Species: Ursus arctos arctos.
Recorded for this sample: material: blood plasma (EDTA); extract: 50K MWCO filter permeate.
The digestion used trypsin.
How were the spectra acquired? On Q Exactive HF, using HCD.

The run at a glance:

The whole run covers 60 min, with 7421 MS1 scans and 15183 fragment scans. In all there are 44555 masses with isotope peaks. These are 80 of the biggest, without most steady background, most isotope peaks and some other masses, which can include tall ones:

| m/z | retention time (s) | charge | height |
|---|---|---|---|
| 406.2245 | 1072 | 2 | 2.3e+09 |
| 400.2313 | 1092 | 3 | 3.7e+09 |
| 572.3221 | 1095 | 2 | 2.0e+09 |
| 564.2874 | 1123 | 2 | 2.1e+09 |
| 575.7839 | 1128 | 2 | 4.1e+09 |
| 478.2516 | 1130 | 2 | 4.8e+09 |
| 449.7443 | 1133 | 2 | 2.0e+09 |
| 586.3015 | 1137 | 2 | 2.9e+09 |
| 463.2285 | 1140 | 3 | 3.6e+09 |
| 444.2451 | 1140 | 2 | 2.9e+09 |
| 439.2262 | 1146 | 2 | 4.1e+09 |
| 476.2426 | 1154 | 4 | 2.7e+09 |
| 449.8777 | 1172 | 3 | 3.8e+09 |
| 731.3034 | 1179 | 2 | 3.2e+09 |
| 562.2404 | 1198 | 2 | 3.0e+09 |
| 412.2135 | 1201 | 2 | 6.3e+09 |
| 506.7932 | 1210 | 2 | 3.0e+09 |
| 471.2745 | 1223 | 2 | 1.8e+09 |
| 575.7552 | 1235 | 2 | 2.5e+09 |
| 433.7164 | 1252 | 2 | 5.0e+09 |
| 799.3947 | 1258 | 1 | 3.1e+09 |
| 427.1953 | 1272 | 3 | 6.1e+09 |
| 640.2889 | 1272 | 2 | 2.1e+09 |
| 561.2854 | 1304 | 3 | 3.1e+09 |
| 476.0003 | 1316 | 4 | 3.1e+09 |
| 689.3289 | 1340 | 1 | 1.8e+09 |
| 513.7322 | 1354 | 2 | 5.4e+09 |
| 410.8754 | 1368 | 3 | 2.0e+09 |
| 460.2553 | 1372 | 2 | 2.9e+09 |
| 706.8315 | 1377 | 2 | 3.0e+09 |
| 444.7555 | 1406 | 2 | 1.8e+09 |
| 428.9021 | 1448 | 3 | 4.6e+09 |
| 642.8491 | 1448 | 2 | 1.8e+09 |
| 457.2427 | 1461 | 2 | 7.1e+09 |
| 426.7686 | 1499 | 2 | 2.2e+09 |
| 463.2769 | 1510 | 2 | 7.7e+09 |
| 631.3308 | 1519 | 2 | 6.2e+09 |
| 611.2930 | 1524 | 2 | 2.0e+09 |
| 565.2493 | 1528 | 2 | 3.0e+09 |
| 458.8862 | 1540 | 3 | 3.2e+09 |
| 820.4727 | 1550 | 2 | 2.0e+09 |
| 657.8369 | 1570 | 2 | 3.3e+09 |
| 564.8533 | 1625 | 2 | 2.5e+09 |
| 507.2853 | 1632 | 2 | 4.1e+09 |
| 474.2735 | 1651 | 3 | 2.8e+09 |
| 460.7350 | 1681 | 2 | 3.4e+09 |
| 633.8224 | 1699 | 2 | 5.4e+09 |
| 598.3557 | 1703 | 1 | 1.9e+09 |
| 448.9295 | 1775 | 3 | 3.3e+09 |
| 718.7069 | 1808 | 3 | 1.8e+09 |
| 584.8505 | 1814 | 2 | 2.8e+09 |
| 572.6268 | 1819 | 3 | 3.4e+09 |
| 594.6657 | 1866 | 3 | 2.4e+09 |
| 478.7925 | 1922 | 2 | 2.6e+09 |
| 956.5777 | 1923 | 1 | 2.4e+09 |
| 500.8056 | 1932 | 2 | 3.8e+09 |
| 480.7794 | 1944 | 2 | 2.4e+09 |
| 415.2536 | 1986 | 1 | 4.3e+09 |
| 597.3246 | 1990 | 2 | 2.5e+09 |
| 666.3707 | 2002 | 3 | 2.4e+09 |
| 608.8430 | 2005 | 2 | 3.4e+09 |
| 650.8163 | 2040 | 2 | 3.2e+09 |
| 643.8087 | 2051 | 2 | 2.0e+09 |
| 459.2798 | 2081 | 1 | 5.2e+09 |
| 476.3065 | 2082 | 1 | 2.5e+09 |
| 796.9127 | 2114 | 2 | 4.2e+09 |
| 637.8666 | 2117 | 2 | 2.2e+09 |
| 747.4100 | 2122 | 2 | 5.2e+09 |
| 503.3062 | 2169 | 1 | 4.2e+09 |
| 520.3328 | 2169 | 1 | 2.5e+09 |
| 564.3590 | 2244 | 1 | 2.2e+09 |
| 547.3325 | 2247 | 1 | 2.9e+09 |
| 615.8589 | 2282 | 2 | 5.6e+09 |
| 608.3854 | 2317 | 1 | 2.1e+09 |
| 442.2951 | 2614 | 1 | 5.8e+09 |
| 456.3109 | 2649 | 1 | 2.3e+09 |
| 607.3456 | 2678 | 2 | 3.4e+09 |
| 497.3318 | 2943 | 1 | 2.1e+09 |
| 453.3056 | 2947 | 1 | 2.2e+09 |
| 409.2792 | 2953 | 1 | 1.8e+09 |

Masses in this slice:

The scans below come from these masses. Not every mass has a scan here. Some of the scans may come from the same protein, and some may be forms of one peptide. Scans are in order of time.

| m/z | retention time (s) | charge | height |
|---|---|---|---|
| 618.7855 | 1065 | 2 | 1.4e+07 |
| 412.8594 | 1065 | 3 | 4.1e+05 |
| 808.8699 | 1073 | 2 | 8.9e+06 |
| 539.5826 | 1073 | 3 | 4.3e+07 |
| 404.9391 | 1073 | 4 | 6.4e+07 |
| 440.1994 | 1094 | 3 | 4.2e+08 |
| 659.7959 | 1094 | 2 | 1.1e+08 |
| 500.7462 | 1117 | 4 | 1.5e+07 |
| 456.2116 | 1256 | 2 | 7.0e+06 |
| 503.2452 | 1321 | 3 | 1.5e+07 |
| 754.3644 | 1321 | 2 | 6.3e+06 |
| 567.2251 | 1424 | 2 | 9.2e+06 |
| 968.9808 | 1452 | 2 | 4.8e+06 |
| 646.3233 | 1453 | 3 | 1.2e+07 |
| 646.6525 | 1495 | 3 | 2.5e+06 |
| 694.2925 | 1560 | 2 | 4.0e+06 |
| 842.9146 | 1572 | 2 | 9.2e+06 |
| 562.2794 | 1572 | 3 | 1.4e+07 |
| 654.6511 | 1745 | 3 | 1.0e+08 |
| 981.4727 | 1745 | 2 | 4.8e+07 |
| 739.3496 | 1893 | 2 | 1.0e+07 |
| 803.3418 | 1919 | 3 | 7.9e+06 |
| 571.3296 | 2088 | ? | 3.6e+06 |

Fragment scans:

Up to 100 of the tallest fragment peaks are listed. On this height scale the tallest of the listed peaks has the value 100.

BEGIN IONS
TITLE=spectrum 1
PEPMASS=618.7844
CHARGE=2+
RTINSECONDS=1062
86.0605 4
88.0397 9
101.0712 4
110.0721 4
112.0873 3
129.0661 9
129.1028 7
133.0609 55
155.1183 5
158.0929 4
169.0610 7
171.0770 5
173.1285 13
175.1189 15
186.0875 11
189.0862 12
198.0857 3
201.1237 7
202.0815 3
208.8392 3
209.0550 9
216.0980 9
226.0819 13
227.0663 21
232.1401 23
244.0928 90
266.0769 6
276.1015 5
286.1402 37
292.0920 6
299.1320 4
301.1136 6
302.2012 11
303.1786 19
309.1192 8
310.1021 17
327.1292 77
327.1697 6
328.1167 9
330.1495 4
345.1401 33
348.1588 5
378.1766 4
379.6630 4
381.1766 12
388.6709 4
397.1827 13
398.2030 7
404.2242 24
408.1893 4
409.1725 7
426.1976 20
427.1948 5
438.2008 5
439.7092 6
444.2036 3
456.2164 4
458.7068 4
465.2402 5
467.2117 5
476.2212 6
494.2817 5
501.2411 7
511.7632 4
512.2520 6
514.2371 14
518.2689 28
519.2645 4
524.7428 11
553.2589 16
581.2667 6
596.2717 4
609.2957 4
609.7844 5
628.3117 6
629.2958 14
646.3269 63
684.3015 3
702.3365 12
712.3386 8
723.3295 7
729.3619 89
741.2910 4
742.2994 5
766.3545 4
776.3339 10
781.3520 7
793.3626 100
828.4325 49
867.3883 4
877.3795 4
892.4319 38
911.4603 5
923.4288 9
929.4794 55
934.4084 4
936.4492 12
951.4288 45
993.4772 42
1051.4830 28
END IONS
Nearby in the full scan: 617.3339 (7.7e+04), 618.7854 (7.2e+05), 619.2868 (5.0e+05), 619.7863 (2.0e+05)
Putative IDs:
1) DQTVM(ox)QNTAGR 99%
Protein: Serotransferrin (TF, A0A452RUE7, Ursus americanus)
Ions assigned: y7 at 793.3626, b2 at 244.0928, y7-64 at 729.3619, b3-18 at 327.1292, y6 at 646.3269, y9-64 at 929.4794, y8-64 at 828.4325, y9 at 993.4772, y8 at 892.4319, b3 at 345.1401, y5 at 518.2689, y4 at 404.2242, y2 at 232.1401, b2-17 at 227.0663, b4-18 at 426.1976, y3 at 303.1786, y1 at 175.1189, y6-17 at 629.2958, int(TV-28) at 173.1285, y7(2+) at 397.1827, b2-18 at 226.0819, y7-17 at 776.3339, b3-17 at 328.1167, int(AG) at 129.0661, a1 at 88.0397, a2 at 216.0980, y5-17 at 501.2411, int(TV) at 201.1237, y6-18 at 628.3117, y8-17(2+) at 438.2008, p-18(2+) at 609.7844, int(M(ox)Q) at 276.1015, int(TVM(ox)) at 348.1588, y1-17 at 158.0929, imm(Q) at 101.0712, y7-17(2+) at 388.6709, int(TVM(ox)-18) at 330.1495, imm(R-17) at 112.0873

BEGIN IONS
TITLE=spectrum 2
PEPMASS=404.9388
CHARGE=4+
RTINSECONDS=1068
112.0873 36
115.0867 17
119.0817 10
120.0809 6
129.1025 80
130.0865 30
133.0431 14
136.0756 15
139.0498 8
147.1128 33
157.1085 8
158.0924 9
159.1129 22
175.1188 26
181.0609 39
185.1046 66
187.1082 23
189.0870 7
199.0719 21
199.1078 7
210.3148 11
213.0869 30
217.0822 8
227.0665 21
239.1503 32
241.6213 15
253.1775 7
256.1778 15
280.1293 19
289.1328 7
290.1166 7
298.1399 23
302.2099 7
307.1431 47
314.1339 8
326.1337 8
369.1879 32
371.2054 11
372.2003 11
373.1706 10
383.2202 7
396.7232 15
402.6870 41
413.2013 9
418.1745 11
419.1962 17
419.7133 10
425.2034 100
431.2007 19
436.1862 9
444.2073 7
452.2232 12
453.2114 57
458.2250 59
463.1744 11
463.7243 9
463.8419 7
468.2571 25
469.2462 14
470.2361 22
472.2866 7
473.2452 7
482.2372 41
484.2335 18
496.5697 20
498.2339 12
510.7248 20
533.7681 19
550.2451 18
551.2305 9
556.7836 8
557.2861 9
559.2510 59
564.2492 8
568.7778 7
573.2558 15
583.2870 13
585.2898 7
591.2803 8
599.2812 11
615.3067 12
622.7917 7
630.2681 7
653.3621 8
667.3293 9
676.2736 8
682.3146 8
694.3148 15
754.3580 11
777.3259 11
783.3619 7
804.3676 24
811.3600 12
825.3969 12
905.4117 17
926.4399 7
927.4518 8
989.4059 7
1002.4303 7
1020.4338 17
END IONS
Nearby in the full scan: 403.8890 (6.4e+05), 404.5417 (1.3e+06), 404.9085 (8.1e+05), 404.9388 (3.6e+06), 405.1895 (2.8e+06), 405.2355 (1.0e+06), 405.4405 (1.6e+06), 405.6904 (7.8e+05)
Putative IDs:
1) EDVRPDTPRDEC(cam)K 99%
Protein: Serotransferrin (TF, A0A452RUE7, Ursus americanus)
Ions assigned: y10(3+) at 425.2034, y1-18 at 129.1025, y11(3+) at 458.2250, y9(2+) at 559.2510, y7(2+) at 453.2114, y2 at 307.1431, y6(2+) at 402.6870, b4-18 at 482.2372, imm(R-17) at 112.0873, y1 at 147.1128, int(RPD) at 369.1879, y1-17 at 130.0865, int(PD) at 213.0869, int(DVRP) at 468.2571, y6 at 804.3676, int(RPDT) at 470.2361, b2-18 at 227.0665, y8(2+) at 510.7248, y12(3+) at 496.5697, b9(2+) at 533.7681, y9-18(2+) at 550.2451, y8 at 1020.4338, y7 at 905.4117, b6-18 at 694.3148, int(VR) at 256.1778, b4-18(2+) at 241.6213, imm(C(cam)) at 133.0431, int(PRDE) at 498.2339, y3-18 at 418.1745, int(DVR) at 371.2054, y9(3+) at 373.1706, y3 at 436.1862, int(PDT) at 314.1339, b10(2+) at 591.2803, a2 at 217.0822, int(PDTPRD) at 682.3146, b3-18 at 326.1337, int(TP) at 199.1078, y2-18 at 289.1328, y7-18(2+) at 444.2073, y2-17 at 290.1166, y8-18 at 1002.4303

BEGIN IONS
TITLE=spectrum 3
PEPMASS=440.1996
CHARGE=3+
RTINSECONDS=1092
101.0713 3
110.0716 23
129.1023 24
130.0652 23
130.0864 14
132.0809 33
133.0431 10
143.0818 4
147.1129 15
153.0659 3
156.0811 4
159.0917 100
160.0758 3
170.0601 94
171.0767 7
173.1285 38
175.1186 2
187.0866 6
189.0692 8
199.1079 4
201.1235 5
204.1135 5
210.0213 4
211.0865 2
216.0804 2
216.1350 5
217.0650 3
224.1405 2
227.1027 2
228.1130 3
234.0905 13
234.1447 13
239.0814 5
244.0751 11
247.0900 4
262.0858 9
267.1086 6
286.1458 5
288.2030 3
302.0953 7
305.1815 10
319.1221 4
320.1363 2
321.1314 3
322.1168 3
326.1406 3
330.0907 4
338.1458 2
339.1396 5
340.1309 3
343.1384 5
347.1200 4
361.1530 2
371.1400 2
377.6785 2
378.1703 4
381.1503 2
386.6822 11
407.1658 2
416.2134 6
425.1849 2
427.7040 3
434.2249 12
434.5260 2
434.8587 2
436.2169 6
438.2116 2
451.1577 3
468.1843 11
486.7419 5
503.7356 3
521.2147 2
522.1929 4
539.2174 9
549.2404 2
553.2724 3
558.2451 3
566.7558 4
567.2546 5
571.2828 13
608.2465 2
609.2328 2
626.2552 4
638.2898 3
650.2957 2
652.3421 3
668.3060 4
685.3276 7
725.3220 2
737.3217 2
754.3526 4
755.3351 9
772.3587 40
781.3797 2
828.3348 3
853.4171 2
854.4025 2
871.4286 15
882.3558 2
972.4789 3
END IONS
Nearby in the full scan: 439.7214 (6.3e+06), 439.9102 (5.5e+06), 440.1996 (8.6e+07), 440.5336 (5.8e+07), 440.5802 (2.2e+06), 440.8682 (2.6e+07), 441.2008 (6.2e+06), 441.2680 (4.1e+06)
Putative IDs:
1) WC(cam)TVSNHEASK 99%
Protein: Serotransferrin (TF, A0A452RUE7, Ursus americanus)
Ions assigned: imm(W) at 159.0917, y7 at 772.3587, int(TV-28) at 173.1285, y1-18 at 129.1023, imm(H) at 110.0716, y1 at 147.1129, y8 at 871.4286, y1-17 at 130.0864, int(C(cam)T-28) at 234.0905, y5 at 571.2828, y2 at 234.1447, y4 at 434.2249, int(SNHE) at 468.1843, int(C(cam)T-18) at 244.0751, y7(2+) at 386.6822, y3 at 305.1815, imm(C(cam)) at 133.0431, y7-17 at 755.3351, int(C(cam)T) at 262.0858, y6 at 685.3276, y8(2+) at 436.2169, y4-18 at 416.2134, int(HE) at 267.1086, y5(2+) at 286.1458, y10(2+) isotope at 567.2546, int(TV) at 201.1235, int(SNH) at 339.1396, y2-18 at 216.1350, y9(2+) at 486.7419, y10(2+) at 566.7558, y7-17(2+) at 378.1703, y7-18 at 754.3526, b2 at 347.1200, a2 at 319.1221, y6-17 at 668.3060, y10-17(2+) at 558.2451, int(SNH-18) at 321.1314, y9 at 972.4789, y5-18 at 553.2724, y8-17(2+) at 427.7040, int(HEA) at 338.1458, y8-17 at 854.4025, int(NHE) at 381.1503, int(C(cam)TV) at 361.1530, y8-18 at 853.4171, p-17(3+) isotope at 434.8587, y7-18(2+) at 377.6785, int(HEA-18) at 320.1363, int(VSNH) at 438.2116, p-17(3+) at 434.5260

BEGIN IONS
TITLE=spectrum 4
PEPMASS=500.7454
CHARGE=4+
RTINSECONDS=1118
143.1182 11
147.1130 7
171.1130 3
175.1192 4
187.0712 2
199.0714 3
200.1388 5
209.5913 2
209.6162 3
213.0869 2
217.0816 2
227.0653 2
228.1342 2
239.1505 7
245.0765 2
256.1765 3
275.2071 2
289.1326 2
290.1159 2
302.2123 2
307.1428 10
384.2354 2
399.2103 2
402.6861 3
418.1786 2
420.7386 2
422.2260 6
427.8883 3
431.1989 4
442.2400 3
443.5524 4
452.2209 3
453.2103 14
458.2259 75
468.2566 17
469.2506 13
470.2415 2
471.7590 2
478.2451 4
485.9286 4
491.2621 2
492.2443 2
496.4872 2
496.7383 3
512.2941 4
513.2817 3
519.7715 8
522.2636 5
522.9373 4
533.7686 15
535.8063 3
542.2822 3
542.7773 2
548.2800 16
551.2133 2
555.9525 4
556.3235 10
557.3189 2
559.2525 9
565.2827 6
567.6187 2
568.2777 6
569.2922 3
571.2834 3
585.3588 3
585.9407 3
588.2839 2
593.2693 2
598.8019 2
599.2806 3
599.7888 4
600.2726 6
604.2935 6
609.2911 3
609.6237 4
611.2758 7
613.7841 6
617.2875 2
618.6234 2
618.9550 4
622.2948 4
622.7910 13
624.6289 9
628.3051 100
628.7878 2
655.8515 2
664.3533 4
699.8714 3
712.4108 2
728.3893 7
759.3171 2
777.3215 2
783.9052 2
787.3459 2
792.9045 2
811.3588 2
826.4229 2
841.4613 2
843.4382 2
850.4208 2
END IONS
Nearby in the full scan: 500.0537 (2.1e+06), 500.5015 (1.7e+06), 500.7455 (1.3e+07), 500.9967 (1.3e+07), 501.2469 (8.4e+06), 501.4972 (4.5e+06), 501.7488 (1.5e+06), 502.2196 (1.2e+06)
Against scan 2, the neutral mass is about 383.23 Da heavier. Recurring here: that scan's y1, y2, y6(2+), y7(2+), y9(2+) and y11(3+).
Putative IDs:
1) NLREDVRPDTPRDEC(cam)K 99%
Protein: Serotransferrin (TF, A0A452RUE7, Ursus americanus)
Ions assigned: b5 at 628.3051, y11(3+) at 458.2259, int(DVRP) at 468.2566, b9(2+) at 548.2800, y7(2+) at 453.2103, y2 at 307.1428, y9(2+) at 559.2525, y1 at 147.1130, b5-17 at 611.2758, b14(3+) at 565.2827, b13(3+) at 522.2636, a2 at 200.1388, b15(3+) isotope at 618.9550, b7(2+) at 442.2400, int(VR) at 256.1765, b4 at 513.2817, y6(2+) at 402.6861, p-17(4+) isotope at 496.7383, int(DT-18) at 199.0714, y4 at 551.2133, y3-18(2+) at 209.5913, b15(3+) at 618.6234, int(DT) at 217.0816, b3 at 384.2354, y3-18 at 418.1786, int(ED-18) at 227.0653, p-17(4+) at 496.4872, int(ED) at 245.0765, y2-17 at 290.1159, y10-17(2+) at 628.7878, b10(2+) at 598.8019, y6-17 at 787.3459, b2 at 228.1342, y2-18 at 289.1326, int(PD) at 213.0869

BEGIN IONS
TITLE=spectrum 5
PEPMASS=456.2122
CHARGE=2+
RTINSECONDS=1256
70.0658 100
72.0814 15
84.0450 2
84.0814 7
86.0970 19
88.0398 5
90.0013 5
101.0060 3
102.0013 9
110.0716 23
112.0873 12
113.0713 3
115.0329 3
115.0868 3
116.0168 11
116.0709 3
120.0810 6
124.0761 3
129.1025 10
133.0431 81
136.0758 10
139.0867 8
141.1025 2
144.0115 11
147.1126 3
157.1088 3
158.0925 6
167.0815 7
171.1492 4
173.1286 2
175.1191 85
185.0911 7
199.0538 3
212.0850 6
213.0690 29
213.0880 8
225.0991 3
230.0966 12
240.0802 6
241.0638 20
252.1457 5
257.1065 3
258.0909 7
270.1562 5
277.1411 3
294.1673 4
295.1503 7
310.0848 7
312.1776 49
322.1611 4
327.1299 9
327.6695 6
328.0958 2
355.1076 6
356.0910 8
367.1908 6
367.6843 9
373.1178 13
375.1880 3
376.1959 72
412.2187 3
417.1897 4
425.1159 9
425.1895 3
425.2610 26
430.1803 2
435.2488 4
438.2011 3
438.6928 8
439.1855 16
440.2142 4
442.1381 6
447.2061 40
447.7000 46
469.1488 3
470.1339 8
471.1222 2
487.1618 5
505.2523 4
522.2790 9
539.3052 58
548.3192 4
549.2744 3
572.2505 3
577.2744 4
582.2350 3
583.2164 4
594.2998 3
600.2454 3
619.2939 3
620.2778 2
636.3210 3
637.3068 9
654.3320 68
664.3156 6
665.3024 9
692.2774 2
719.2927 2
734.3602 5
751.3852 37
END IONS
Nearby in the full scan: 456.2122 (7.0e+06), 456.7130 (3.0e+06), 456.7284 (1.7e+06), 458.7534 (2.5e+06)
Putative IDs:
1) C(cam)PDNLHR 99%
Protein: Serotransferrin (TF, A0A452RUE7, Ursus americanus)
Ions assigned: imm(P) at 70.0658, y1 at 175.1191, a1 at 133.0431, y6(2+) at 376.1959, y5 at 654.3320, y4 at 539.3052, y2 at 312.1776, p-17(2+) at 447.7000, p-18(2+) at 447.2061, y6 at 751.3852, y3 at 425.2610, imm(H) at 110.0716, imm(L/I) at 86.0970, b3 at 373.1178, imm(R-17) at 112.0873, a2 at 230.0966, y4-17 at 522.2790, y5-17 at 637.3068, y6-17(2+) at 367.6843, int(PDN) at 327.1299, int(PD) at 213.0880, b4-17 at 470.1339, int(PD-28) at 185.0911, b2 at 258.0909, y2-17 at 295.1503, b2-18 at 240.0802, y1-17 at 158.0925, b3-18 at 355.1076, y5(2+) at 327.6695, y6-18(2+) at 367.1908, b4 at 487.1618, y4(2+) at 270.1562, imm(D) at 88.0398, y6-17 at 734.3602, y2-18 at 294.1673, int(PDNLH) at 577.2744, int(PDNL) at 440.2142, b5-17 at 583.2164, b5-18 at 582.2350, y1-18 at 157.1088, y5-18 at 636.3210, b4-18 at 469.1488, a5 at 572.2505, b5 at 600.2454, b6-18 at 719.2927

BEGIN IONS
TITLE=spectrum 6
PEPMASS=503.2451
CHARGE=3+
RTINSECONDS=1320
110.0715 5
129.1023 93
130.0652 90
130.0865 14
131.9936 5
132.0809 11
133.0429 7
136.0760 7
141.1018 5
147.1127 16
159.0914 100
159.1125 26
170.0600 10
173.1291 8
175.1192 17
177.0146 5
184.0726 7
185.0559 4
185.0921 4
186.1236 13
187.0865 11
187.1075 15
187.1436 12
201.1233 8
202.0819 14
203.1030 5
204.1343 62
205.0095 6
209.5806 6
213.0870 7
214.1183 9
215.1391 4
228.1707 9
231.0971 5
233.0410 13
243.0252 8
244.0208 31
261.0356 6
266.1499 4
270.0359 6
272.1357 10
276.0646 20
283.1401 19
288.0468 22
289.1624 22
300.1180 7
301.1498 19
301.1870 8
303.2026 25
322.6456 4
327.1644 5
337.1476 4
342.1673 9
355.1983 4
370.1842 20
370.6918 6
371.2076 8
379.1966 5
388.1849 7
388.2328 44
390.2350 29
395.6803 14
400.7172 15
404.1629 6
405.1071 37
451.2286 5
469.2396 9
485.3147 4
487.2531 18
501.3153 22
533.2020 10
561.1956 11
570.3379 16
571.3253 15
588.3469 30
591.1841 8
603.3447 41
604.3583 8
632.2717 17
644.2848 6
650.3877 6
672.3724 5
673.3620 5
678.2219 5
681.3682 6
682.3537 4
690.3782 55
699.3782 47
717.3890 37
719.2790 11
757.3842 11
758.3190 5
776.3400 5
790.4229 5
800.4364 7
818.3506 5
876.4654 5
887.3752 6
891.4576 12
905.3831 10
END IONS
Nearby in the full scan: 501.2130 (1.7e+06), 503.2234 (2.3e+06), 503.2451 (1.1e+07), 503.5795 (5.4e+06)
Putative IDs:
1) VKC(cam)DEWSVNSVGK 99%
Protein: Serotransferrin (TF, A0A452RUE7, Ursus americanus)
Ions assigned: imm(W) at 159.0914, y1-18 at 129.1023, y2 at 204.1343, y7 at 690.3782, y6 at 603.3447, int(C(cam)DE) at 405.1071, y4 at 390.2350, y3 at 303.2026, int(SVN) at 301.1498, int(SVN-18) at 283.1401, y5-17 at 487.2531, b5 at 632.2717, y1 at 147.1127, y2-17 at 187.1075, y1-17 at 130.0865, y2-18 at 186.1236, int(KC(cam)DE) at 533.2020, b7 at 905.3831, b2 at 228.1707, int(C(cam)DEW) at 591.1841, imm(C(cam)) at 133.0429, int(SVNS) at 388.1849, b7-18 at 887.3752, int(KC(cam)D) at 404.1629, b11-17(2+) at 644.2848, y7-18 at 672.3724, y8 at 876.4654, b6 at 818.3506

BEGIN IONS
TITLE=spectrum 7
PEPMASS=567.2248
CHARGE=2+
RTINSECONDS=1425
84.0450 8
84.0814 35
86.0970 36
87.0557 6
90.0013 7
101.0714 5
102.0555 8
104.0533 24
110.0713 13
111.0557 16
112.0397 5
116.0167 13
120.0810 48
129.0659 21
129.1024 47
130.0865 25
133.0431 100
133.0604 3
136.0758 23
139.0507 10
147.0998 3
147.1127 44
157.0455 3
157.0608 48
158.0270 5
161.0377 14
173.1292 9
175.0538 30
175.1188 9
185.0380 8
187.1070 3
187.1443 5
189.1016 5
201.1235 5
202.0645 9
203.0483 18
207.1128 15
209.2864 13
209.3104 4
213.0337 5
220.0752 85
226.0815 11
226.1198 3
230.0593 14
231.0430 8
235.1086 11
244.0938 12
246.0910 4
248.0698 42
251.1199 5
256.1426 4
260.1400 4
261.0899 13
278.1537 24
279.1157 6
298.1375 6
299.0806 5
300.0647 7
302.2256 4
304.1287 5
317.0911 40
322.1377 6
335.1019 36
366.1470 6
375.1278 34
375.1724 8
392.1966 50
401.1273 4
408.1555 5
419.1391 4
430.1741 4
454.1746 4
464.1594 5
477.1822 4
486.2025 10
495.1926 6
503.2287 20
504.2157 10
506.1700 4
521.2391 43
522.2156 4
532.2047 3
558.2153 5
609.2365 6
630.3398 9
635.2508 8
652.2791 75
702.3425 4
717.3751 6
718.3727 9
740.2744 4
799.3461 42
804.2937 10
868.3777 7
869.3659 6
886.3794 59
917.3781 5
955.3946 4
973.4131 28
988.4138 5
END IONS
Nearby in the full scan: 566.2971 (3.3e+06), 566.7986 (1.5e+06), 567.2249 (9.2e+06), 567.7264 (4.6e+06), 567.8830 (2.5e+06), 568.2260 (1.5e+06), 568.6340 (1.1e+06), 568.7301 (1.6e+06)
Putative IDs:
1) C(cam)SSFMENMK 99%
Protein: Serotransferrin (TF, A0A452RUE7, Ursus americanus)
Ions assigned: a1 at 133.0431, a2 at 220.0752, y5 at 652.2791, y7 at 886.3794, y3 at 392.1966, imm(F) at 120.0810, y1-18 at 129.1024, y1 at 147.1127, y4 at 521.2391, b2 at 248.0698, y6 at 799.3461, b3-18 at 317.0911, b3 at 335.1019, imm(K-17) at 84.0814, y8 at 973.4131, y1-17 at 130.0865, y2 at 278.1537, imm(M) at 104.0533, y4-18 at 503.2287, int(SF-28) at 207.1128, b2-18 at 230.0593, int(ME) at 261.0899, int(EN) at 244.0938, int(EN-18) at 226.0815, int(SF) at 235.1086, y4-17 at 504.2157, y3-17 at 375.1724, imm(E-18) at 84.0450, imm(E) at 102.0555, y5-17 at 635.2508, imm(N) at 87.0557, int(FM) at 279.1157, int(SSF) at 322.1377, int(SFME) at 495.1926, int(SFM) at 366.1470, int(FM-28) at 251.1199, int(SSF-18) at 304.1287, b4-18 at 464.1594, int(FME) at 408.1555, p-18(2+) at 558.2153, y8-18 at 955.3946, int(MENM) at 506.1700, int(NM) at 246.0910

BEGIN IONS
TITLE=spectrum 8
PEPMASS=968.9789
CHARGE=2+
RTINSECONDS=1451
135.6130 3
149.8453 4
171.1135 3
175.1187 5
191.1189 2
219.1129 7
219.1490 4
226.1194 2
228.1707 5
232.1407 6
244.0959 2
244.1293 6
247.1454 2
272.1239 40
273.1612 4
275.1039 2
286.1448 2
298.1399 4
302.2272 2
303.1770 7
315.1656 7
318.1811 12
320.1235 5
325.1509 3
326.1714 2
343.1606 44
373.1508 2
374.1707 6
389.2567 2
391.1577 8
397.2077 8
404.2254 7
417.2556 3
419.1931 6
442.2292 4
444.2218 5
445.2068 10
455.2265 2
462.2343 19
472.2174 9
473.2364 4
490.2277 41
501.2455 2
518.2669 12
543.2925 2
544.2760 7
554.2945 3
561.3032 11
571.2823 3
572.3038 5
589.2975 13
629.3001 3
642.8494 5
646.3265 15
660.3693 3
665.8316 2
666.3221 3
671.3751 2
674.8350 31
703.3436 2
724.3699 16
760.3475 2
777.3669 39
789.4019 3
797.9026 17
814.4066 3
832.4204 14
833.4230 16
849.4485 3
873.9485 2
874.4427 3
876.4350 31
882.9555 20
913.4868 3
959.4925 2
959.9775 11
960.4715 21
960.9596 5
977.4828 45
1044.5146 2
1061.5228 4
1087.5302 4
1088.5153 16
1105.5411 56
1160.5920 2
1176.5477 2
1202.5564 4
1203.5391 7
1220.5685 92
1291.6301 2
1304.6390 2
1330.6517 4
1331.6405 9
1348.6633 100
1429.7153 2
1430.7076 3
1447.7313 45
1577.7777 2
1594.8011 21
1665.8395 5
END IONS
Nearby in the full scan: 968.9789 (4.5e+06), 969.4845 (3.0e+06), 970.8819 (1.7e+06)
Compared with scan 1, the neutral mass is about 700.39 Da heavier. Recurring here: that scan's y1, y2, y3, y4, y5 and y6.
Putative IDs:
1) GDVAFVKDQTVMQNTAGR 99%
Protein: Serotransferrin (TF, A0A452RUE7, Ursus americanus)
Ions assigned: y12 at 1348.6633, y11 at 1220.5685, y10 at 1105.5411, y9 at 977.4828, y13 at 1447.7313, b4 at 343.1606, b5 at 490.2277, b3 at 272.1239, y7 at 777.3669, y8 at 876.4350, y12(2+) at 674.8350, b9 at 960.4715, y14 at 1594.8011, y16(2+) at 882.9555, a5 at 462.2343, y14(2+) at 797.9026, y15(2+) at 833.4230, y10-17 at 1088.5153, y13(2+) at 724.3699, y6 at 646.3265, b8 at 832.4204, b6 at 589.2975, int(VAF) at 318.1811, y5 at 518.2669, p-18(2+) at 959.9775, a6 at 561.3032, b5-18 at 472.2174, y12-17 at 1331.6405, a4 at 315.1656, y4 at 404.2254, int(AF) at 219.1129, y3 at 303.1770, y11-17 at 1203.5391, y2 at 232.1407, a3 at 244.1293, int(VK) at 228.1707, y15 at 1665.8395, y1 at 175.1187, y11-18 at 1202.5564, int(KDQT) at 473.2364, y10-18 at 1087.5302, b10 at 1061.5228, y12-18 at 1330.6517, int(FV-28) at 219.1490, b8-18 at 814.4066, y16-17(2+) at 874.4427, y13-17 at 1430.7076, y12-17(2+) at 666.3221, b6-18 at 571.2823, b4-18 at 325.1509, y6-17 at 629.3001, int(VA) at 171.1135, int(AF-28) at 191.1189, b11 at 1160.5920, y5-17 at 501.2455, y13-18 at 1429.7153, int(FV) at 247.1454, y14-17 at 1577.7777, b12 at 1291.6301, y16-18(2+) at 873.9485, y12-18(2+) at 665.8316, y7-17 at 760.3475

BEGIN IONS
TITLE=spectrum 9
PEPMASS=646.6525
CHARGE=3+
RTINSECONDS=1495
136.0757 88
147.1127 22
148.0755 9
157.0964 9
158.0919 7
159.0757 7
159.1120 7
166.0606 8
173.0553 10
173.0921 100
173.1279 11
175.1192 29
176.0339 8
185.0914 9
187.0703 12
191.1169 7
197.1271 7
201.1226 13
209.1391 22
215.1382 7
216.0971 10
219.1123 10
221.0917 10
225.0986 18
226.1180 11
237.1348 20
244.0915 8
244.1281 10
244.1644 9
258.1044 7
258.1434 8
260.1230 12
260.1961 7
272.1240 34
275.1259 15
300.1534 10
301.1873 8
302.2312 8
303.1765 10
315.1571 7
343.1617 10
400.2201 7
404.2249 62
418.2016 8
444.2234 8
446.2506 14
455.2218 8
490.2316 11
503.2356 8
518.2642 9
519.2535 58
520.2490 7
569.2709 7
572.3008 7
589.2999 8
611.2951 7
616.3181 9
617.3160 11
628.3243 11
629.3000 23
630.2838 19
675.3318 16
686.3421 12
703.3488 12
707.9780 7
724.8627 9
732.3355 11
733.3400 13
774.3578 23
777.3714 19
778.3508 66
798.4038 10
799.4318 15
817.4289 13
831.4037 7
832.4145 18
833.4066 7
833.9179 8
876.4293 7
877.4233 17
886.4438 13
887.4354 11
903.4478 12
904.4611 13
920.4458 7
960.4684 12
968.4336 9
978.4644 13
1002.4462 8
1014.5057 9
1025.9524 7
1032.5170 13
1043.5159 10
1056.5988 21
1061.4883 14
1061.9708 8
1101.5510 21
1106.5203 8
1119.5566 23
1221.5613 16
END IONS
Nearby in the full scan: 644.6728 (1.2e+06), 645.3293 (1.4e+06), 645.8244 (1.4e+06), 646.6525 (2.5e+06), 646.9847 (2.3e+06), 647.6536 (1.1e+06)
Compared with scan 8, this peptide measures about 0.99 Da heavier. Recurring here: scan 8's b4, b5, b6, b8, b9, y1, y3 and y4. Moved by the same mass: scan 8's y5 to 519.2535, y7 to 778.3508, y8 to 877.4233, y9 to 978.4644, y10 to 1106.5203.
Putative IDs:
1) GDVAFVKDQTVMQN(deam)TAGR 98%
Protein: Serotransferrin (TF, A0A452RUE7, Ursus americanus)
Ions assigned: y7 at 778.3508, y4 at 404.2249, y5 at 519.2535, b3 at 272.1240, y1 at 175.1192, y6-18 at 629.3000, y6-17 at 630.2838, b8 at 832.4145, y8 at 877.4233, y11 at 1221.5613, y12(2+) at 675.3318, y9 at 978.4644, b9 at 960.4684, b5 at 490.2316, y14(2+) at 798.4038, b10-18 at 1043.5159, b4 at 343.1617, y3 at 303.1765, b2 at 173.0553, a3 at 244.1281, y13(2+) at 724.8627, y10 at 1106.5203, y15(2+) at 833.9179, b6 at 589.2999, y1-17 at 158.0919, y6-18(2+) at 315.1571

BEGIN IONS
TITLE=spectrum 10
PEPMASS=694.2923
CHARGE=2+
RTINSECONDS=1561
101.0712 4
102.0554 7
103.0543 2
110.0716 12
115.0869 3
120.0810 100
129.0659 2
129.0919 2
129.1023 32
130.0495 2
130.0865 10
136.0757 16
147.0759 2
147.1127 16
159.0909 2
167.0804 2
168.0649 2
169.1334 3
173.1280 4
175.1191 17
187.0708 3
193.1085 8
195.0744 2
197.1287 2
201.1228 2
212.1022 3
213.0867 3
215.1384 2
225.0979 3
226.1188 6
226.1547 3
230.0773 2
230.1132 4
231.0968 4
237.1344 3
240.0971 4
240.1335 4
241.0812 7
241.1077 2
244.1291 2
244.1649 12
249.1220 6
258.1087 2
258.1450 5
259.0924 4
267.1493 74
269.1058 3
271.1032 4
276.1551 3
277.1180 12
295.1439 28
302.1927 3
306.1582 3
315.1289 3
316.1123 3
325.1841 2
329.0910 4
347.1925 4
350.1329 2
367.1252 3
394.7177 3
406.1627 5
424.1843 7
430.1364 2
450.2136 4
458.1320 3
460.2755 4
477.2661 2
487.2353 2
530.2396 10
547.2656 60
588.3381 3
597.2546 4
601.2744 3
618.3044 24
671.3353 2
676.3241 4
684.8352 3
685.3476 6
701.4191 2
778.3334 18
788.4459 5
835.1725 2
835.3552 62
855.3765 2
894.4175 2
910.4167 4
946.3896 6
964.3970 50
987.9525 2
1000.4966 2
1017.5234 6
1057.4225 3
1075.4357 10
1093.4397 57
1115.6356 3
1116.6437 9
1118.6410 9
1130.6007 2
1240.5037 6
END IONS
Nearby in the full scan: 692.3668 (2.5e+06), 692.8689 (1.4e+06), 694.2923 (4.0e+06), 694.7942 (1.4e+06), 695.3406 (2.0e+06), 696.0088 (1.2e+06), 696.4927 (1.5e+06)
Putative IDs:
1) FFEEGC(cam)APGSMR 99%
Protein: Serotransferrin (TF, A0A452RUE7, Ursus americanus)
Ions assigned: imm(F) at 120.0810, a2 at 267.1493, y8 at 835.3552, y5 at 547.2656, y10 at 1093.4397, y9 at 964.3970, b2 at 295.1439, y6 at 618.3044, y7 at 778.3334, y1 at 175.1191, int(FE) at 277.1180, y10-18 at 1075.4357, y5-17 at 530.2396, imm(E) at 102.0554, b3 at 424.1843, int(EE-18) at 241.0812, int(FE-28) at 249.1220, y9-18 at 946.3896, int(APG) at 226.1188, y11 at 1240.5037, int(FEE) at 406.1627, int(EE) at 259.0924, int(EE-28) at 231.0968, y4 at 450.2136, int(EG) at 187.0708, y2 at 306.1582, int(EEG) at 316.1123, y6-17 at 601.2744

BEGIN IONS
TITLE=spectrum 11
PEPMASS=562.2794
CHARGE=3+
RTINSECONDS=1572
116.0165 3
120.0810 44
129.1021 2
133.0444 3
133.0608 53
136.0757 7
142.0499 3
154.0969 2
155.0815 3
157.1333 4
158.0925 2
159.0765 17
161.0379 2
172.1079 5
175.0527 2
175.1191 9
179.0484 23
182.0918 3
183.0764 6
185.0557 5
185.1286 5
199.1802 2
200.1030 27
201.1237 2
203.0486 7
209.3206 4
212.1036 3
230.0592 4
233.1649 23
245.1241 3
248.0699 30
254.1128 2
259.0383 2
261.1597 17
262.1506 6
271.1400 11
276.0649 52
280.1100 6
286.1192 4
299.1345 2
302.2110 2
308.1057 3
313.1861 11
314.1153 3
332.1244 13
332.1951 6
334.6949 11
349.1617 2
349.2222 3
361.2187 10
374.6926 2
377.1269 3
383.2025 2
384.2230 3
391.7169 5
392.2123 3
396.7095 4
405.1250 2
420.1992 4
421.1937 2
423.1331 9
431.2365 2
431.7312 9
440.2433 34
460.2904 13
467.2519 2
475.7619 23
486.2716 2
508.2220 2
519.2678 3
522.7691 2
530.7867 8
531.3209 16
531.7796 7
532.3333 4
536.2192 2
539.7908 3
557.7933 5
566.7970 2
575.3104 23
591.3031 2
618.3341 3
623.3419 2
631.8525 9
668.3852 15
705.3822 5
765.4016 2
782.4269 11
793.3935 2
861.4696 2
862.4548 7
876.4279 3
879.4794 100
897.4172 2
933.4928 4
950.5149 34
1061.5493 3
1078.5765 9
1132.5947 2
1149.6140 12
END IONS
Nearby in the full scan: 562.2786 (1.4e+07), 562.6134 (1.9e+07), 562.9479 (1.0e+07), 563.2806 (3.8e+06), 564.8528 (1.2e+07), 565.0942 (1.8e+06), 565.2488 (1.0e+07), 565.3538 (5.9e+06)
Putative IDs:
1) N(deam)C(cam)FLAQAPNHAVVSR 99%
Protein: Serotransferrin (TF, A0A452RUE7, Ursus americanus)
Ions assigned: y8 at 879.4794, b2 at 276.0649, imm(F) at 120.0810, y8(2+) at 440.2433, y9 at 950.5149, a2 at 248.0699, int(AQ) at 200.1030, y11(2+) at 575.3104, int(FL-28) at 233.1649, y9(2+) at 475.7619, int(FL) at 261.1597, y5 at 531.3209, y6 at 668.3852, y4 at 460.2904, y11 at 1149.6140, int(LAQ) at 313.1861, y7 at 782.4269, int(AQA) at 271.1400, y6(2+) at 334.6949, y3 at 361.2187, y12(2+) at 631.8525, b3 at 423.1331, y10 at 1078.5765, y1 at 175.1191, y8-17(2+) at 431.7312, y10-18(2+) at 530.7867, y8-17 at 862.4548, y2 at 262.1506, int(FLA) at 332.1951, int(C(cam)F-28) at 280.1100, y7(2+) at 391.7169, y3-18(2+) at 172.1079, y13(2+) at 705.3822, int(LA) at 185.1286, int(APNH) at 420.1992, int(LA-28) at 157.1333, y9-17 at 933.4928, int(PN) at 212.1036, imm(C(cam)) at 133.0444, int(LAQA) at 384.2230, int(PNHAV) at 519.2678, y10-17 at 1061.5493, y2-17 at 245.1241, int(PNHAVV) at 618.3341, int(C(cam)F) at 308.1057, y10(2+) at 539.7908, int(PNH) at 349.1617, y11-17(2+) at 566.7970, b2-17 at 259.0383, y8-18(2+) at 431.2365, y9-17(2+) at 467.2519, int(C(cam)FL) at 421.1937, y12-17(2+) at 623.3419, y11-17 at 1132.5947, y7-17 at 765.4016, b4 at 536.2192, y7-17(2+) at 383.2025, a4 at 508.2220, y1-17 at 158.0925, y8-18 at 861.4696, b3-18 at 405.1250

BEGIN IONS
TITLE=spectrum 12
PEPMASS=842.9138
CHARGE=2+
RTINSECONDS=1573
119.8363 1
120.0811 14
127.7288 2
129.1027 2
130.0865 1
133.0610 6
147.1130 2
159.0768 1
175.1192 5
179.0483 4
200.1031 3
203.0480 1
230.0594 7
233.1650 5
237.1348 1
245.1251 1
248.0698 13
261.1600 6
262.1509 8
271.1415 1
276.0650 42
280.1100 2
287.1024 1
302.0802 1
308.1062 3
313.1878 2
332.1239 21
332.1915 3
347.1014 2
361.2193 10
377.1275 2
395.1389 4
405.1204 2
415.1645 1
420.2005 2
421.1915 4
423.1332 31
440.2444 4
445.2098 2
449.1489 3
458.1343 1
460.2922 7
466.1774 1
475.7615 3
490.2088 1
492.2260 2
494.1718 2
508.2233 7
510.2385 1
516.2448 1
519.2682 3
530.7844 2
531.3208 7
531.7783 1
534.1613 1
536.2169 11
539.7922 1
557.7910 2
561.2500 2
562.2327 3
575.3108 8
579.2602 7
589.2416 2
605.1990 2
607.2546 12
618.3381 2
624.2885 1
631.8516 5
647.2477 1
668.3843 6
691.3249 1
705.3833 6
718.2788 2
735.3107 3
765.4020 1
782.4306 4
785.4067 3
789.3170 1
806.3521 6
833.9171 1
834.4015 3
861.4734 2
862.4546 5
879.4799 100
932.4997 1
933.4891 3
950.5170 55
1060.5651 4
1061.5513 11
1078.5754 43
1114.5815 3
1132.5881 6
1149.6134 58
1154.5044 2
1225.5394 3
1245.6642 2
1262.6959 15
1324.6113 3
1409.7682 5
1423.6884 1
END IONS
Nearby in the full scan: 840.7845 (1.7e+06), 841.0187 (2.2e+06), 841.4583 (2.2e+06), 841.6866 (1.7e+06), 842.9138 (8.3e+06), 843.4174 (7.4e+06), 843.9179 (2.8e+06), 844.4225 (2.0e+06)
Same neutral mass as scan 11, at another charge and at about the same time. The peaks in common include scan 11's y9, y9(2+), y10, y10(2+), y11, y11(2+), y12(2+) and y13(2+).
Putative IDs:
1) N(deam)C(cam)FLAQAPNHAVVSR 99%
Protein: Serotransferrin (TF, A0A452RUE7, Ursus americanus)
Ions assigned: y8 at 879.4799, y11 at 1149.6134, y9 at 950.5170, y10 at 1078.5754, b2 at 276.0650, b3 at 423.1332, y12 at 1262.6959, imm(F) at 120.0811, a2 at 248.0698, b5 at 607.2546, b4 at 536.2169, y10-17 at 1061.5513, y3 at 361.2193, y11(2+) at 575.3108, y2 at 262.1509, a5 at 579.2602, y5 at 531.3208, y4 at 460.2922, a4 at 508.2233, y6 at 668.3843, y11-17 at 1132.5881, int(FL) at 261.1600, b7 at 806.3521, y13(2+) at 705.3833, y12(2+) at 631.8516, y1 at 175.1192, y8-17 at 862.4546, y13 at 1409.7682, int(FL-28) at 233.1650, y8(2+) at 440.2444, y10-18 at 1060.5651, int(C(cam)FL) at 421.1915, y7 at 782.4306, a3 at 395.1389, y9(2+) at 475.7615, b6 at 735.3107, int(AQ) at 200.1031, y9-17 at 933.4891, p-17(2+) at 834.4015, b11 at 1225.5394, int(C(cam)F) at 308.1062, b12 at 1324.6113, y14(2+) at 785.4067, int(PNHAV) at 519.2682, y12-17 at 1245.6642, int(APNH) at 420.2005, int(LAQ) at 313.1878, int(PNHAVV) at 618.3381, b10 at 1154.5044, b5-18 at 589.2416, y10-18(2+) at 530.7844, int(C(cam)F-28) at 280.1100, b3-18 at 405.1204, y8-18 at 861.4734, int(C(cam)FLA) at 492.2260, y9-18 at 932.4997, int(AQA) at 271.1415, p-18(2+) at 833.9171, b7-17 at 789.3170, y7-17 at 765.4020, b13 at 1423.6884, y10(2+) at 539.7922, y2-17 at 245.1251

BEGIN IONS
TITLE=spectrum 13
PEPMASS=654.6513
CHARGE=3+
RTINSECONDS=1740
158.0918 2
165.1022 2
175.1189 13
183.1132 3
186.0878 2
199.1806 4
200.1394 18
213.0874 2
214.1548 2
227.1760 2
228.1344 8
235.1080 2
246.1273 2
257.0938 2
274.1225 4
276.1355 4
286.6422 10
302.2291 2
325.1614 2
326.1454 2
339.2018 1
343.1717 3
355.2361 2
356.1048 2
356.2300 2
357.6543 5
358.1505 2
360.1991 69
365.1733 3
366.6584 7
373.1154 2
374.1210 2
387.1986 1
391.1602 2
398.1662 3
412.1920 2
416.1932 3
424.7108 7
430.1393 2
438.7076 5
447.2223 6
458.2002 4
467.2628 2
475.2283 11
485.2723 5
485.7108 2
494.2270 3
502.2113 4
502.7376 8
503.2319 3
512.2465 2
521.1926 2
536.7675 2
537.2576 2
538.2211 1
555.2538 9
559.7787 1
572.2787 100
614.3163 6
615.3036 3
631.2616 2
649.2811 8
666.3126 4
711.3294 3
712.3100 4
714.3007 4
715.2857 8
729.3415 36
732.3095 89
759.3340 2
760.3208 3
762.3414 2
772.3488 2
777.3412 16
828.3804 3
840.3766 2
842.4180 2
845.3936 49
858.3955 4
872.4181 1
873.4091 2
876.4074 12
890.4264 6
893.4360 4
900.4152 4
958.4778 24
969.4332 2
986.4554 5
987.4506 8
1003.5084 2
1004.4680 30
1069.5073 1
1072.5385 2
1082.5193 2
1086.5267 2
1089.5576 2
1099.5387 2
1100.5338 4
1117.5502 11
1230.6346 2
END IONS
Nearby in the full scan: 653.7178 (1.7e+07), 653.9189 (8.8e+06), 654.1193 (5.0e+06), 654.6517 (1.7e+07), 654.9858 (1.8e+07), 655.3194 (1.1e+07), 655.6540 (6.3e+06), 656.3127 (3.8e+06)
Putative IDs:
1) NLKEEDFQLLC(cam)PDGQR 99%
Protein: a variant or close relative of Serotransferrin (TF, A0A452RUE7, Ursus americanus)
Ions assigned: y5 at 572.2787, y6 at 732.3095, y3 at 360.1991, y7 at 845.3936, b6 at 729.3415, b8 at 1004.4680, y8 at 958.4778, a2 at 200.1394, y1 at 175.1189, b7 at 876.4074, y4 at 475.2283, b9 at 1117.5502, y5(2+) at 286.6422, y5-17 at 555.2538, b8(2+) at 502.7376, y6-17 at 715.2857, b2 at 228.1344, b8-17 at 987.4506, y6(2+) at 366.6584, b5 at 614.3163, b7(2+) at 438.7076, b8-18 at 986.4554, b4 at 485.2723, y6-18(2+) at 357.6543, int(KEED) at 502.2113, int(LC(cam)) at 274.1225, int(FQ) at 276.1355, b7-18 at 858.3955, b6-17 at 712.3100, b9-17 at 1100.5338, int(LL-28) at 199.1806, y11-17(2+) at 666.3126, y4-17 at 458.2002, y6-18 at 714.3007, b6(2+) at 365.1733, y3-17 at 343.1717, b6-18 at 711.3294, int(PDGQ) at 398.1662, b8-17(2+) at 494.2270, b9-18 at 1099.5387, b3 at 356.2300, b4-18 at 467.2628, a9 at 1089.5576, int(GQ) at 186.0878, int(DFQ) at 391.1602, int(LC(cam)-28) at 246.1273, y1-17 at 158.0918, y9 at 1086.5267, int(PD) at 213.0874, int(C(cam)PDG) at 430.1393, int(EED) at 374.1210, int(C(cam)PD) at 373.1154, int(LL) at 227.1760, int(QLL) at 355.2361, b10 at 1230.6346, b3-17 at 339.2018, y9-17 at 1069.5073

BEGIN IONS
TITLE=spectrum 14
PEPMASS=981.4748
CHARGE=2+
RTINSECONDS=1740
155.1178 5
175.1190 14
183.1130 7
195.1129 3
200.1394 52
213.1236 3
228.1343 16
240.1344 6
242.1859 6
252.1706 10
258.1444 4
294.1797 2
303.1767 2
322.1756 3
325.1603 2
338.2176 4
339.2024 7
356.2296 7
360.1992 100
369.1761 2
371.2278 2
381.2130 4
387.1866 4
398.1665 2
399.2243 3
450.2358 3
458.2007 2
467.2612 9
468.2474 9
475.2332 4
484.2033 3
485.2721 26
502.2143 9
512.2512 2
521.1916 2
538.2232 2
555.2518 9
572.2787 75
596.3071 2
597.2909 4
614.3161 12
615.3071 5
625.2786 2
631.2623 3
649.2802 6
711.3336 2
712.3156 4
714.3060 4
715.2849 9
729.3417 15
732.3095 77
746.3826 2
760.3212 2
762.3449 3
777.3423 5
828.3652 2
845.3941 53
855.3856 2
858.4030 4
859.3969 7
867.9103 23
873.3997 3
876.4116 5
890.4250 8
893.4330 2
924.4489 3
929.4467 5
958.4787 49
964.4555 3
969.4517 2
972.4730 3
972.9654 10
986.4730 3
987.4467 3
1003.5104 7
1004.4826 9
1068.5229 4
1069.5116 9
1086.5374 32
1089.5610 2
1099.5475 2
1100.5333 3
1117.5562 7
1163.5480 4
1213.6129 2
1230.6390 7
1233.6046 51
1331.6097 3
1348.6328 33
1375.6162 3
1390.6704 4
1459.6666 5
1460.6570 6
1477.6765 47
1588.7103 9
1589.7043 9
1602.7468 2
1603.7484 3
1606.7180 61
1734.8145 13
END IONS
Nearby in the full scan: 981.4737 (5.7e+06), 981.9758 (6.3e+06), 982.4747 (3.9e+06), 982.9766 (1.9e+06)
Same neutral mass as scan 13, in a different charge state and at about the same time. The peaks in common include that scan's b10, y1, y3, y5, y6, y7, y8 and y9.
Putative IDs:
1) NLKEEDFQLLC(cam)PDGQR 99%
Protein: a variant or close relative of Serotransferrin (TF, A0A452RUE7, Ursus americanus)
Ions assigned: y3 at 360.1992, y6 at 732.3095, y5 at 572.2787, y13 at 1606.7180, y7 at 845.3941, a2 at 200.1394, y10 at 1233.6046, y8 at 958.4787, y12 at 1477.6765, y11 at 1348.6328, y9 at 1086.5374, b4 at 485.2721, y14(2+) at 867.9103, b2 at 228.1343, b6 at 729.3417, y1 at 175.1190, y14 at 1734.8145, b5 at 614.3161, p-17(2+) at 972.9654, y13-17 at 1589.7043, int(KEED) at 502.2143, y5-17 at 555.2518, y9-17 at 1069.5116, b4-17 at 468.2474, b4-18 at 467.2612, y13-18 at 1588.7103, y6-17 at 715.2849, b3-17 at 339.2024, b10 at 1230.6390, b3 at 356.2296, b9 at 1117.5562, int(KE-18) at 240.1344, y12-17 at 1460.6570, int(LK) at 242.1859, b7 at 876.4116, y12-18 at 1459.6666, b5-17 at 597.2909, b6-17 at 712.3156, y6-18 at 714.3060, b11 at 1390.6704, b7-18 at 858.4030, int(KEE) at 387.1866, y9-18 at 1068.5229, int(KE) at 258.1444, b3-18 at 338.2176, p-18(2+) at 972.4730, y15(2+) at 924.4489, b8-17 at 987.4467, b9-17 at 1100.5333, y11-17 at 1331.6097, b13 isotope at 1603.7484, y7-17 at 828.3652, b9-18 at 1099.5475, y4-17 at 458.2007, b13 at 1602.7468, y2 at 303.1767, b6-18 at 711.3336, b5-18 at 596.3071, int(KEE-18) at 369.1761, b10-17 at 1213.6129, a9 at 1089.5610, int(EEDF) at 521.1916, int(LKE) at 371.2278, int(PDGQ) at 398.1665

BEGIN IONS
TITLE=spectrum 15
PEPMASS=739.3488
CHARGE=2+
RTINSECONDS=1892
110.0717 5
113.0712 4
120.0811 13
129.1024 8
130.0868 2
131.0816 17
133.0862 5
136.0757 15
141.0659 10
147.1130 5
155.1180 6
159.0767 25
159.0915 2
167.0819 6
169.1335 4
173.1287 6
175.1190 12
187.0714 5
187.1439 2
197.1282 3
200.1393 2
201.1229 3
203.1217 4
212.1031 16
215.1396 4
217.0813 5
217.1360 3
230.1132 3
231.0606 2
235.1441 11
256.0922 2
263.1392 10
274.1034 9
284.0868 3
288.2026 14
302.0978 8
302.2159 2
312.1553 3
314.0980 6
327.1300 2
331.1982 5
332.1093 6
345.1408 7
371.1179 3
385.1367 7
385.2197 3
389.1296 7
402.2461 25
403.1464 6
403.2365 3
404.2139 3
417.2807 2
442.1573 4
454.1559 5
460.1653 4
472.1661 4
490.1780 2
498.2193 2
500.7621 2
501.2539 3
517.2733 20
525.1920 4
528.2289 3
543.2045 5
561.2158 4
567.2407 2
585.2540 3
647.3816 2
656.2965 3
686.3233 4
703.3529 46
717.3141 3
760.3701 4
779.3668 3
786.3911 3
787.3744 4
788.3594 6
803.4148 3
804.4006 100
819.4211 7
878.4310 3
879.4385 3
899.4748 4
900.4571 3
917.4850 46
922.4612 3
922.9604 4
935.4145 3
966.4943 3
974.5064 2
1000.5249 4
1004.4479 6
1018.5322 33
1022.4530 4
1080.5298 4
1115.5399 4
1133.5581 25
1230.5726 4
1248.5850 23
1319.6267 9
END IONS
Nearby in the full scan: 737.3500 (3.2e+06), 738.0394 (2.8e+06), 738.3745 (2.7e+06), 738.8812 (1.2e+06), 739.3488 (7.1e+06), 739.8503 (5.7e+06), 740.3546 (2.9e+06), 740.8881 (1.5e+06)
Putative IDs:
1) ASADDTLTWN(deam)NLR 95%
2) ASADDTLTWNN(deam)LR 5%
Protein: Serotransferrin (TF, A0A452RUE7, Ursus americanus)
Ions assigned under the best match: y6 at 804.4006, y5 at 703.3529, y7 at 917.4850, y8 at 1018.5322, y3 at 402.2461, b2 at 159.0767, y9 at 1133.5581, y10 at 1248.5850, y4 at 517.2733, a2 at 131.0816, b3-18 at 212.1031, y2 at 288.2026, y1 at 175.1190, b2-18 at 141.0659, y11 at 1319.6267, int(SAD) at 274.1034, int(ADD) at 302.0978, b4 at 345.1408, int(SADD) at 389.1296, int(DDT-18) at 314.0980, int(DDT) at 332.1093, int(ADDT) at 403.1464, int(AD) at 187.0714, b6-18 at 543.2045, int(DT) at 217.0813, y9-18 at 1115.5399, b6 at 561.2158, b5 at 460.1653, y5-17 at 686.3233, y7-18 at 899.4748, int(TL) at 215.1396, y10-18 at 1230.5726, b5-18 at 442.1573, y8-18 at 1000.5249, y6-17 at 787.3744, y6-18 at 786.3911, int(TL-18) at 197.1282, y3-17 at 385.2197, b3 at 230.1132, y8-17(2+) at 501.2539, y7-17 at 900.4571, y8-18(2+) at 500.7621, b4-18 at 327.1300, imm(W) at 159.0915, int(TL-28) at 187.1439, int(DD) at 231.0606, int(SAD-18) at 256.0922

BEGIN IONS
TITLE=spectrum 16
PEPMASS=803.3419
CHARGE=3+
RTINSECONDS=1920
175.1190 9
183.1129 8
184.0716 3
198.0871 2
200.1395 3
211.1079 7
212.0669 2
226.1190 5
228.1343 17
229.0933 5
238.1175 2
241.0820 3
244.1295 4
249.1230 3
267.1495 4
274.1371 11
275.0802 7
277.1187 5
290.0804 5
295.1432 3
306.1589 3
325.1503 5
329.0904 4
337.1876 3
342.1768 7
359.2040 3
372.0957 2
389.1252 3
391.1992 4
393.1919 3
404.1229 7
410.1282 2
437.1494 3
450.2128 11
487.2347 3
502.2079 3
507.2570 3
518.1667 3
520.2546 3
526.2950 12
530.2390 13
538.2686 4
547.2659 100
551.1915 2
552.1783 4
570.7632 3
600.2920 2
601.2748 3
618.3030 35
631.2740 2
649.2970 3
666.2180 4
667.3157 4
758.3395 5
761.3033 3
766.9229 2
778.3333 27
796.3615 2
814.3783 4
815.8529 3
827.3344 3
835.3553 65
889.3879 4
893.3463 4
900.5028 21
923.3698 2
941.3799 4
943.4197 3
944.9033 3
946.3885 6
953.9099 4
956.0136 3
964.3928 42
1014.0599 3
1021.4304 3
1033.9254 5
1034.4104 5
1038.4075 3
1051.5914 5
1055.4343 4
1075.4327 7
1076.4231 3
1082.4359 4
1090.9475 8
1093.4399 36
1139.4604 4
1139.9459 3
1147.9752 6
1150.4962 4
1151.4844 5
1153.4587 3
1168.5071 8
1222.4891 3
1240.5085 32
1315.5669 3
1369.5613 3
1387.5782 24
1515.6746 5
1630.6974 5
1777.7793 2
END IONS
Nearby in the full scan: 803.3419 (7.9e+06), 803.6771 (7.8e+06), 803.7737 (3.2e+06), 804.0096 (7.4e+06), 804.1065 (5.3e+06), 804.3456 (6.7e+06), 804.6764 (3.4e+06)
Compared with scan 10, this peptide measures about 1020.43 Da heavier. The peaks in common include that scan's y2, y4, y5, y6, y8, y9, y10 and y11. Shifted by that mass: scan 10's b2 to 1315.5669 (b10 here).
Putative IDs:
1) INNC(cam)EFDKFFEEGC(cam)APGSMR 99%
Protein: Serotransferrin (TF, A0A452RUE7, Ursus americanus)
Ions assigned: y5 at 547.2659, y8 at 835.3553, y9 at 964.3928, y10 at 1093.4399, y6 at 618.3030, y11 at 1240.5085, y12 at 1387.5782, b2 at 228.1343, y5-17 at 530.2390, y5(2+) at 274.1371, y4 at 450.2128, y1 at 175.1190, y18(2+) at 1090.9475, b9 at 1168.5071, int(NC(cam)) at 275.0802, b2-17 at 211.1079, int(NC(cam)E) at 404.1229, b3 at 342.1768, y10-18 at 1075.4327, y9-18 at 946.3885, y19(2+) at 1147.9752, int(EF) at 277.1187, y17(2+) at 1033.9254, y13(2+) at 758.3395, int(NN) at 229.0933, int(C(cam)E) at 290.0804, b13 at 1630.6974, b3-17 at 325.1503, int(APG) at 226.1190, y13 at 1515.6746, b9-17 at 1151.4844, y15(2+) at 889.3879, b7 at 893.3463, int(DK) at 244.1295, int(FDK) at 391.1992, y18-17(2+) at 1082.4359, y19-17(2+) at 1139.4604, int(FDKF) at 538.2686, int(C(cam)EFD) at 552.1783, b9-18 at 1150.4962, int(FF-28) at 267.1495, y16(2+) at 953.9099, int(EF-28) at 249.1230, a2 at 200.1395, int(NNC(cam)) at 389.1252, b10 at 1315.5669, y2 at 306.1589, y10-17 at 1076.4231, b4 at 502.2079, y3 at 393.1919, y11-18 at 1222.4891, b13(2+) at 815.8529, int(C(cam)EF) at 437.1494, y16-18(2+) at 944.9033, y12-18 at 1369.5613, int(FF) at 295.1432, y6-17 at 601.2748, int(NNC(cam)E) at 518.1667, y15 at 1777.7793, int(NC(cam)EF) at 551.1915, y6-18 at 600.2920

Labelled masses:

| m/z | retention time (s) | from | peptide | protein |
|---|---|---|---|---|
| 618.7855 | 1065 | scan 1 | DQTVM(ox)QNTAGR | Serotransferrin (A0A452RUE7) |
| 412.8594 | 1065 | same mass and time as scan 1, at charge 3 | DQTVM(ox)QNTAGR | Serotransferrin (A0A452RUE7) |
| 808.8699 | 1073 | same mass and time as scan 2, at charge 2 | EDVRPDTPRDEC(cam)K | Serotransferrin (A0A452RUE7) |
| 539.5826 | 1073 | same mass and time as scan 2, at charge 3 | EDVRPDTPRDEC(cam)K | Serotransferrin (A0A452RUE7) |
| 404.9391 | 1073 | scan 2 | EDVRPDTPRDEC(cam)K | Serotransferrin (A0A452RUE7) |
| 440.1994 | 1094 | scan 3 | WC(cam)TVSNHEASK | Serotransferrin (A0A452RUE7) |
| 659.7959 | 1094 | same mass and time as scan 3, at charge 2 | WC(cam)TVSNHEASK | Serotransferrin (A0A452RUE7) |
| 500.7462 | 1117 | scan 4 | NLREDVRPDTPRDEC(cam)K | Serotransferrin (A0A452RUE7) |
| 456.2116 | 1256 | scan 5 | C(cam)PDNLHR | Serotransferrin (A0A452RUE7) |
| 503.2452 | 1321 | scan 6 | VKC(cam)DEWSVNSVGK | Serotransferrin (A0A452RUE7) |
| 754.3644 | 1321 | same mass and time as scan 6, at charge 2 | VKC(cam)DEWSVNSVGK | Serotransferrin (A0A452RUE7) |
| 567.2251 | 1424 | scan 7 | C(cam)SSFMENMK | Serotransferrin (A0A452RUE7) |
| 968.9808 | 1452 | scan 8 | GDVAFVKDQTVMQNTAGR | Serotransferrin (A0A452RUE7) |
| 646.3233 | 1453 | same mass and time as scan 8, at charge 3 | GDVAFVKDQTVMQNTAGR | Serotransferrin (A0A452RUE7) |
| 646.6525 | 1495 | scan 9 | GDVAFVKDQTVMQN(deam)TAGR | Serotransferrin (A0A452RUE7) |
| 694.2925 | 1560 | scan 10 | FFEEGC(cam)APGSMR | Serotransferrin (A0A452RUE7) |
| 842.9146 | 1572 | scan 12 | N(deam)C(cam)FLAQAPNHAVVSR | Serotransferrin (A0A452RUE7) |
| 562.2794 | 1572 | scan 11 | N(deam)C(cam)FLAQAPNHAVVSR | Serotransferrin (A0A452RUE7) |
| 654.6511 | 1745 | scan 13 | NLKEEDFQLLC(cam)PDGQR | a variant or close relative of Serotransferrin (A0A452RUE7) |
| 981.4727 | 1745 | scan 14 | NLKEEDFQLLC(cam)PDGQR | a variant or close relative of Serotransferrin (A0A452RUE7) |
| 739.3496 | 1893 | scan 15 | ASADDTLTWN(deam)NLR (site uncertain) | Serotransferrin (A0A452RUE7) |
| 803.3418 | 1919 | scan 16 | INNC(cam)EFDKFFEEGC(cam)APGSMR | Serotransferrin (A0A452RUE7) |
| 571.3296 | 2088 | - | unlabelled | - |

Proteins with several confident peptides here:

- Scans 1, 2, 3, 4, 5, 6, 7, 8, 9, 10, 11, 12, 13, 14, 15 and 16: 13 peptides of Serotransferrin (TF, A0A452RUE7, Ursus americanus) or of its close relatives.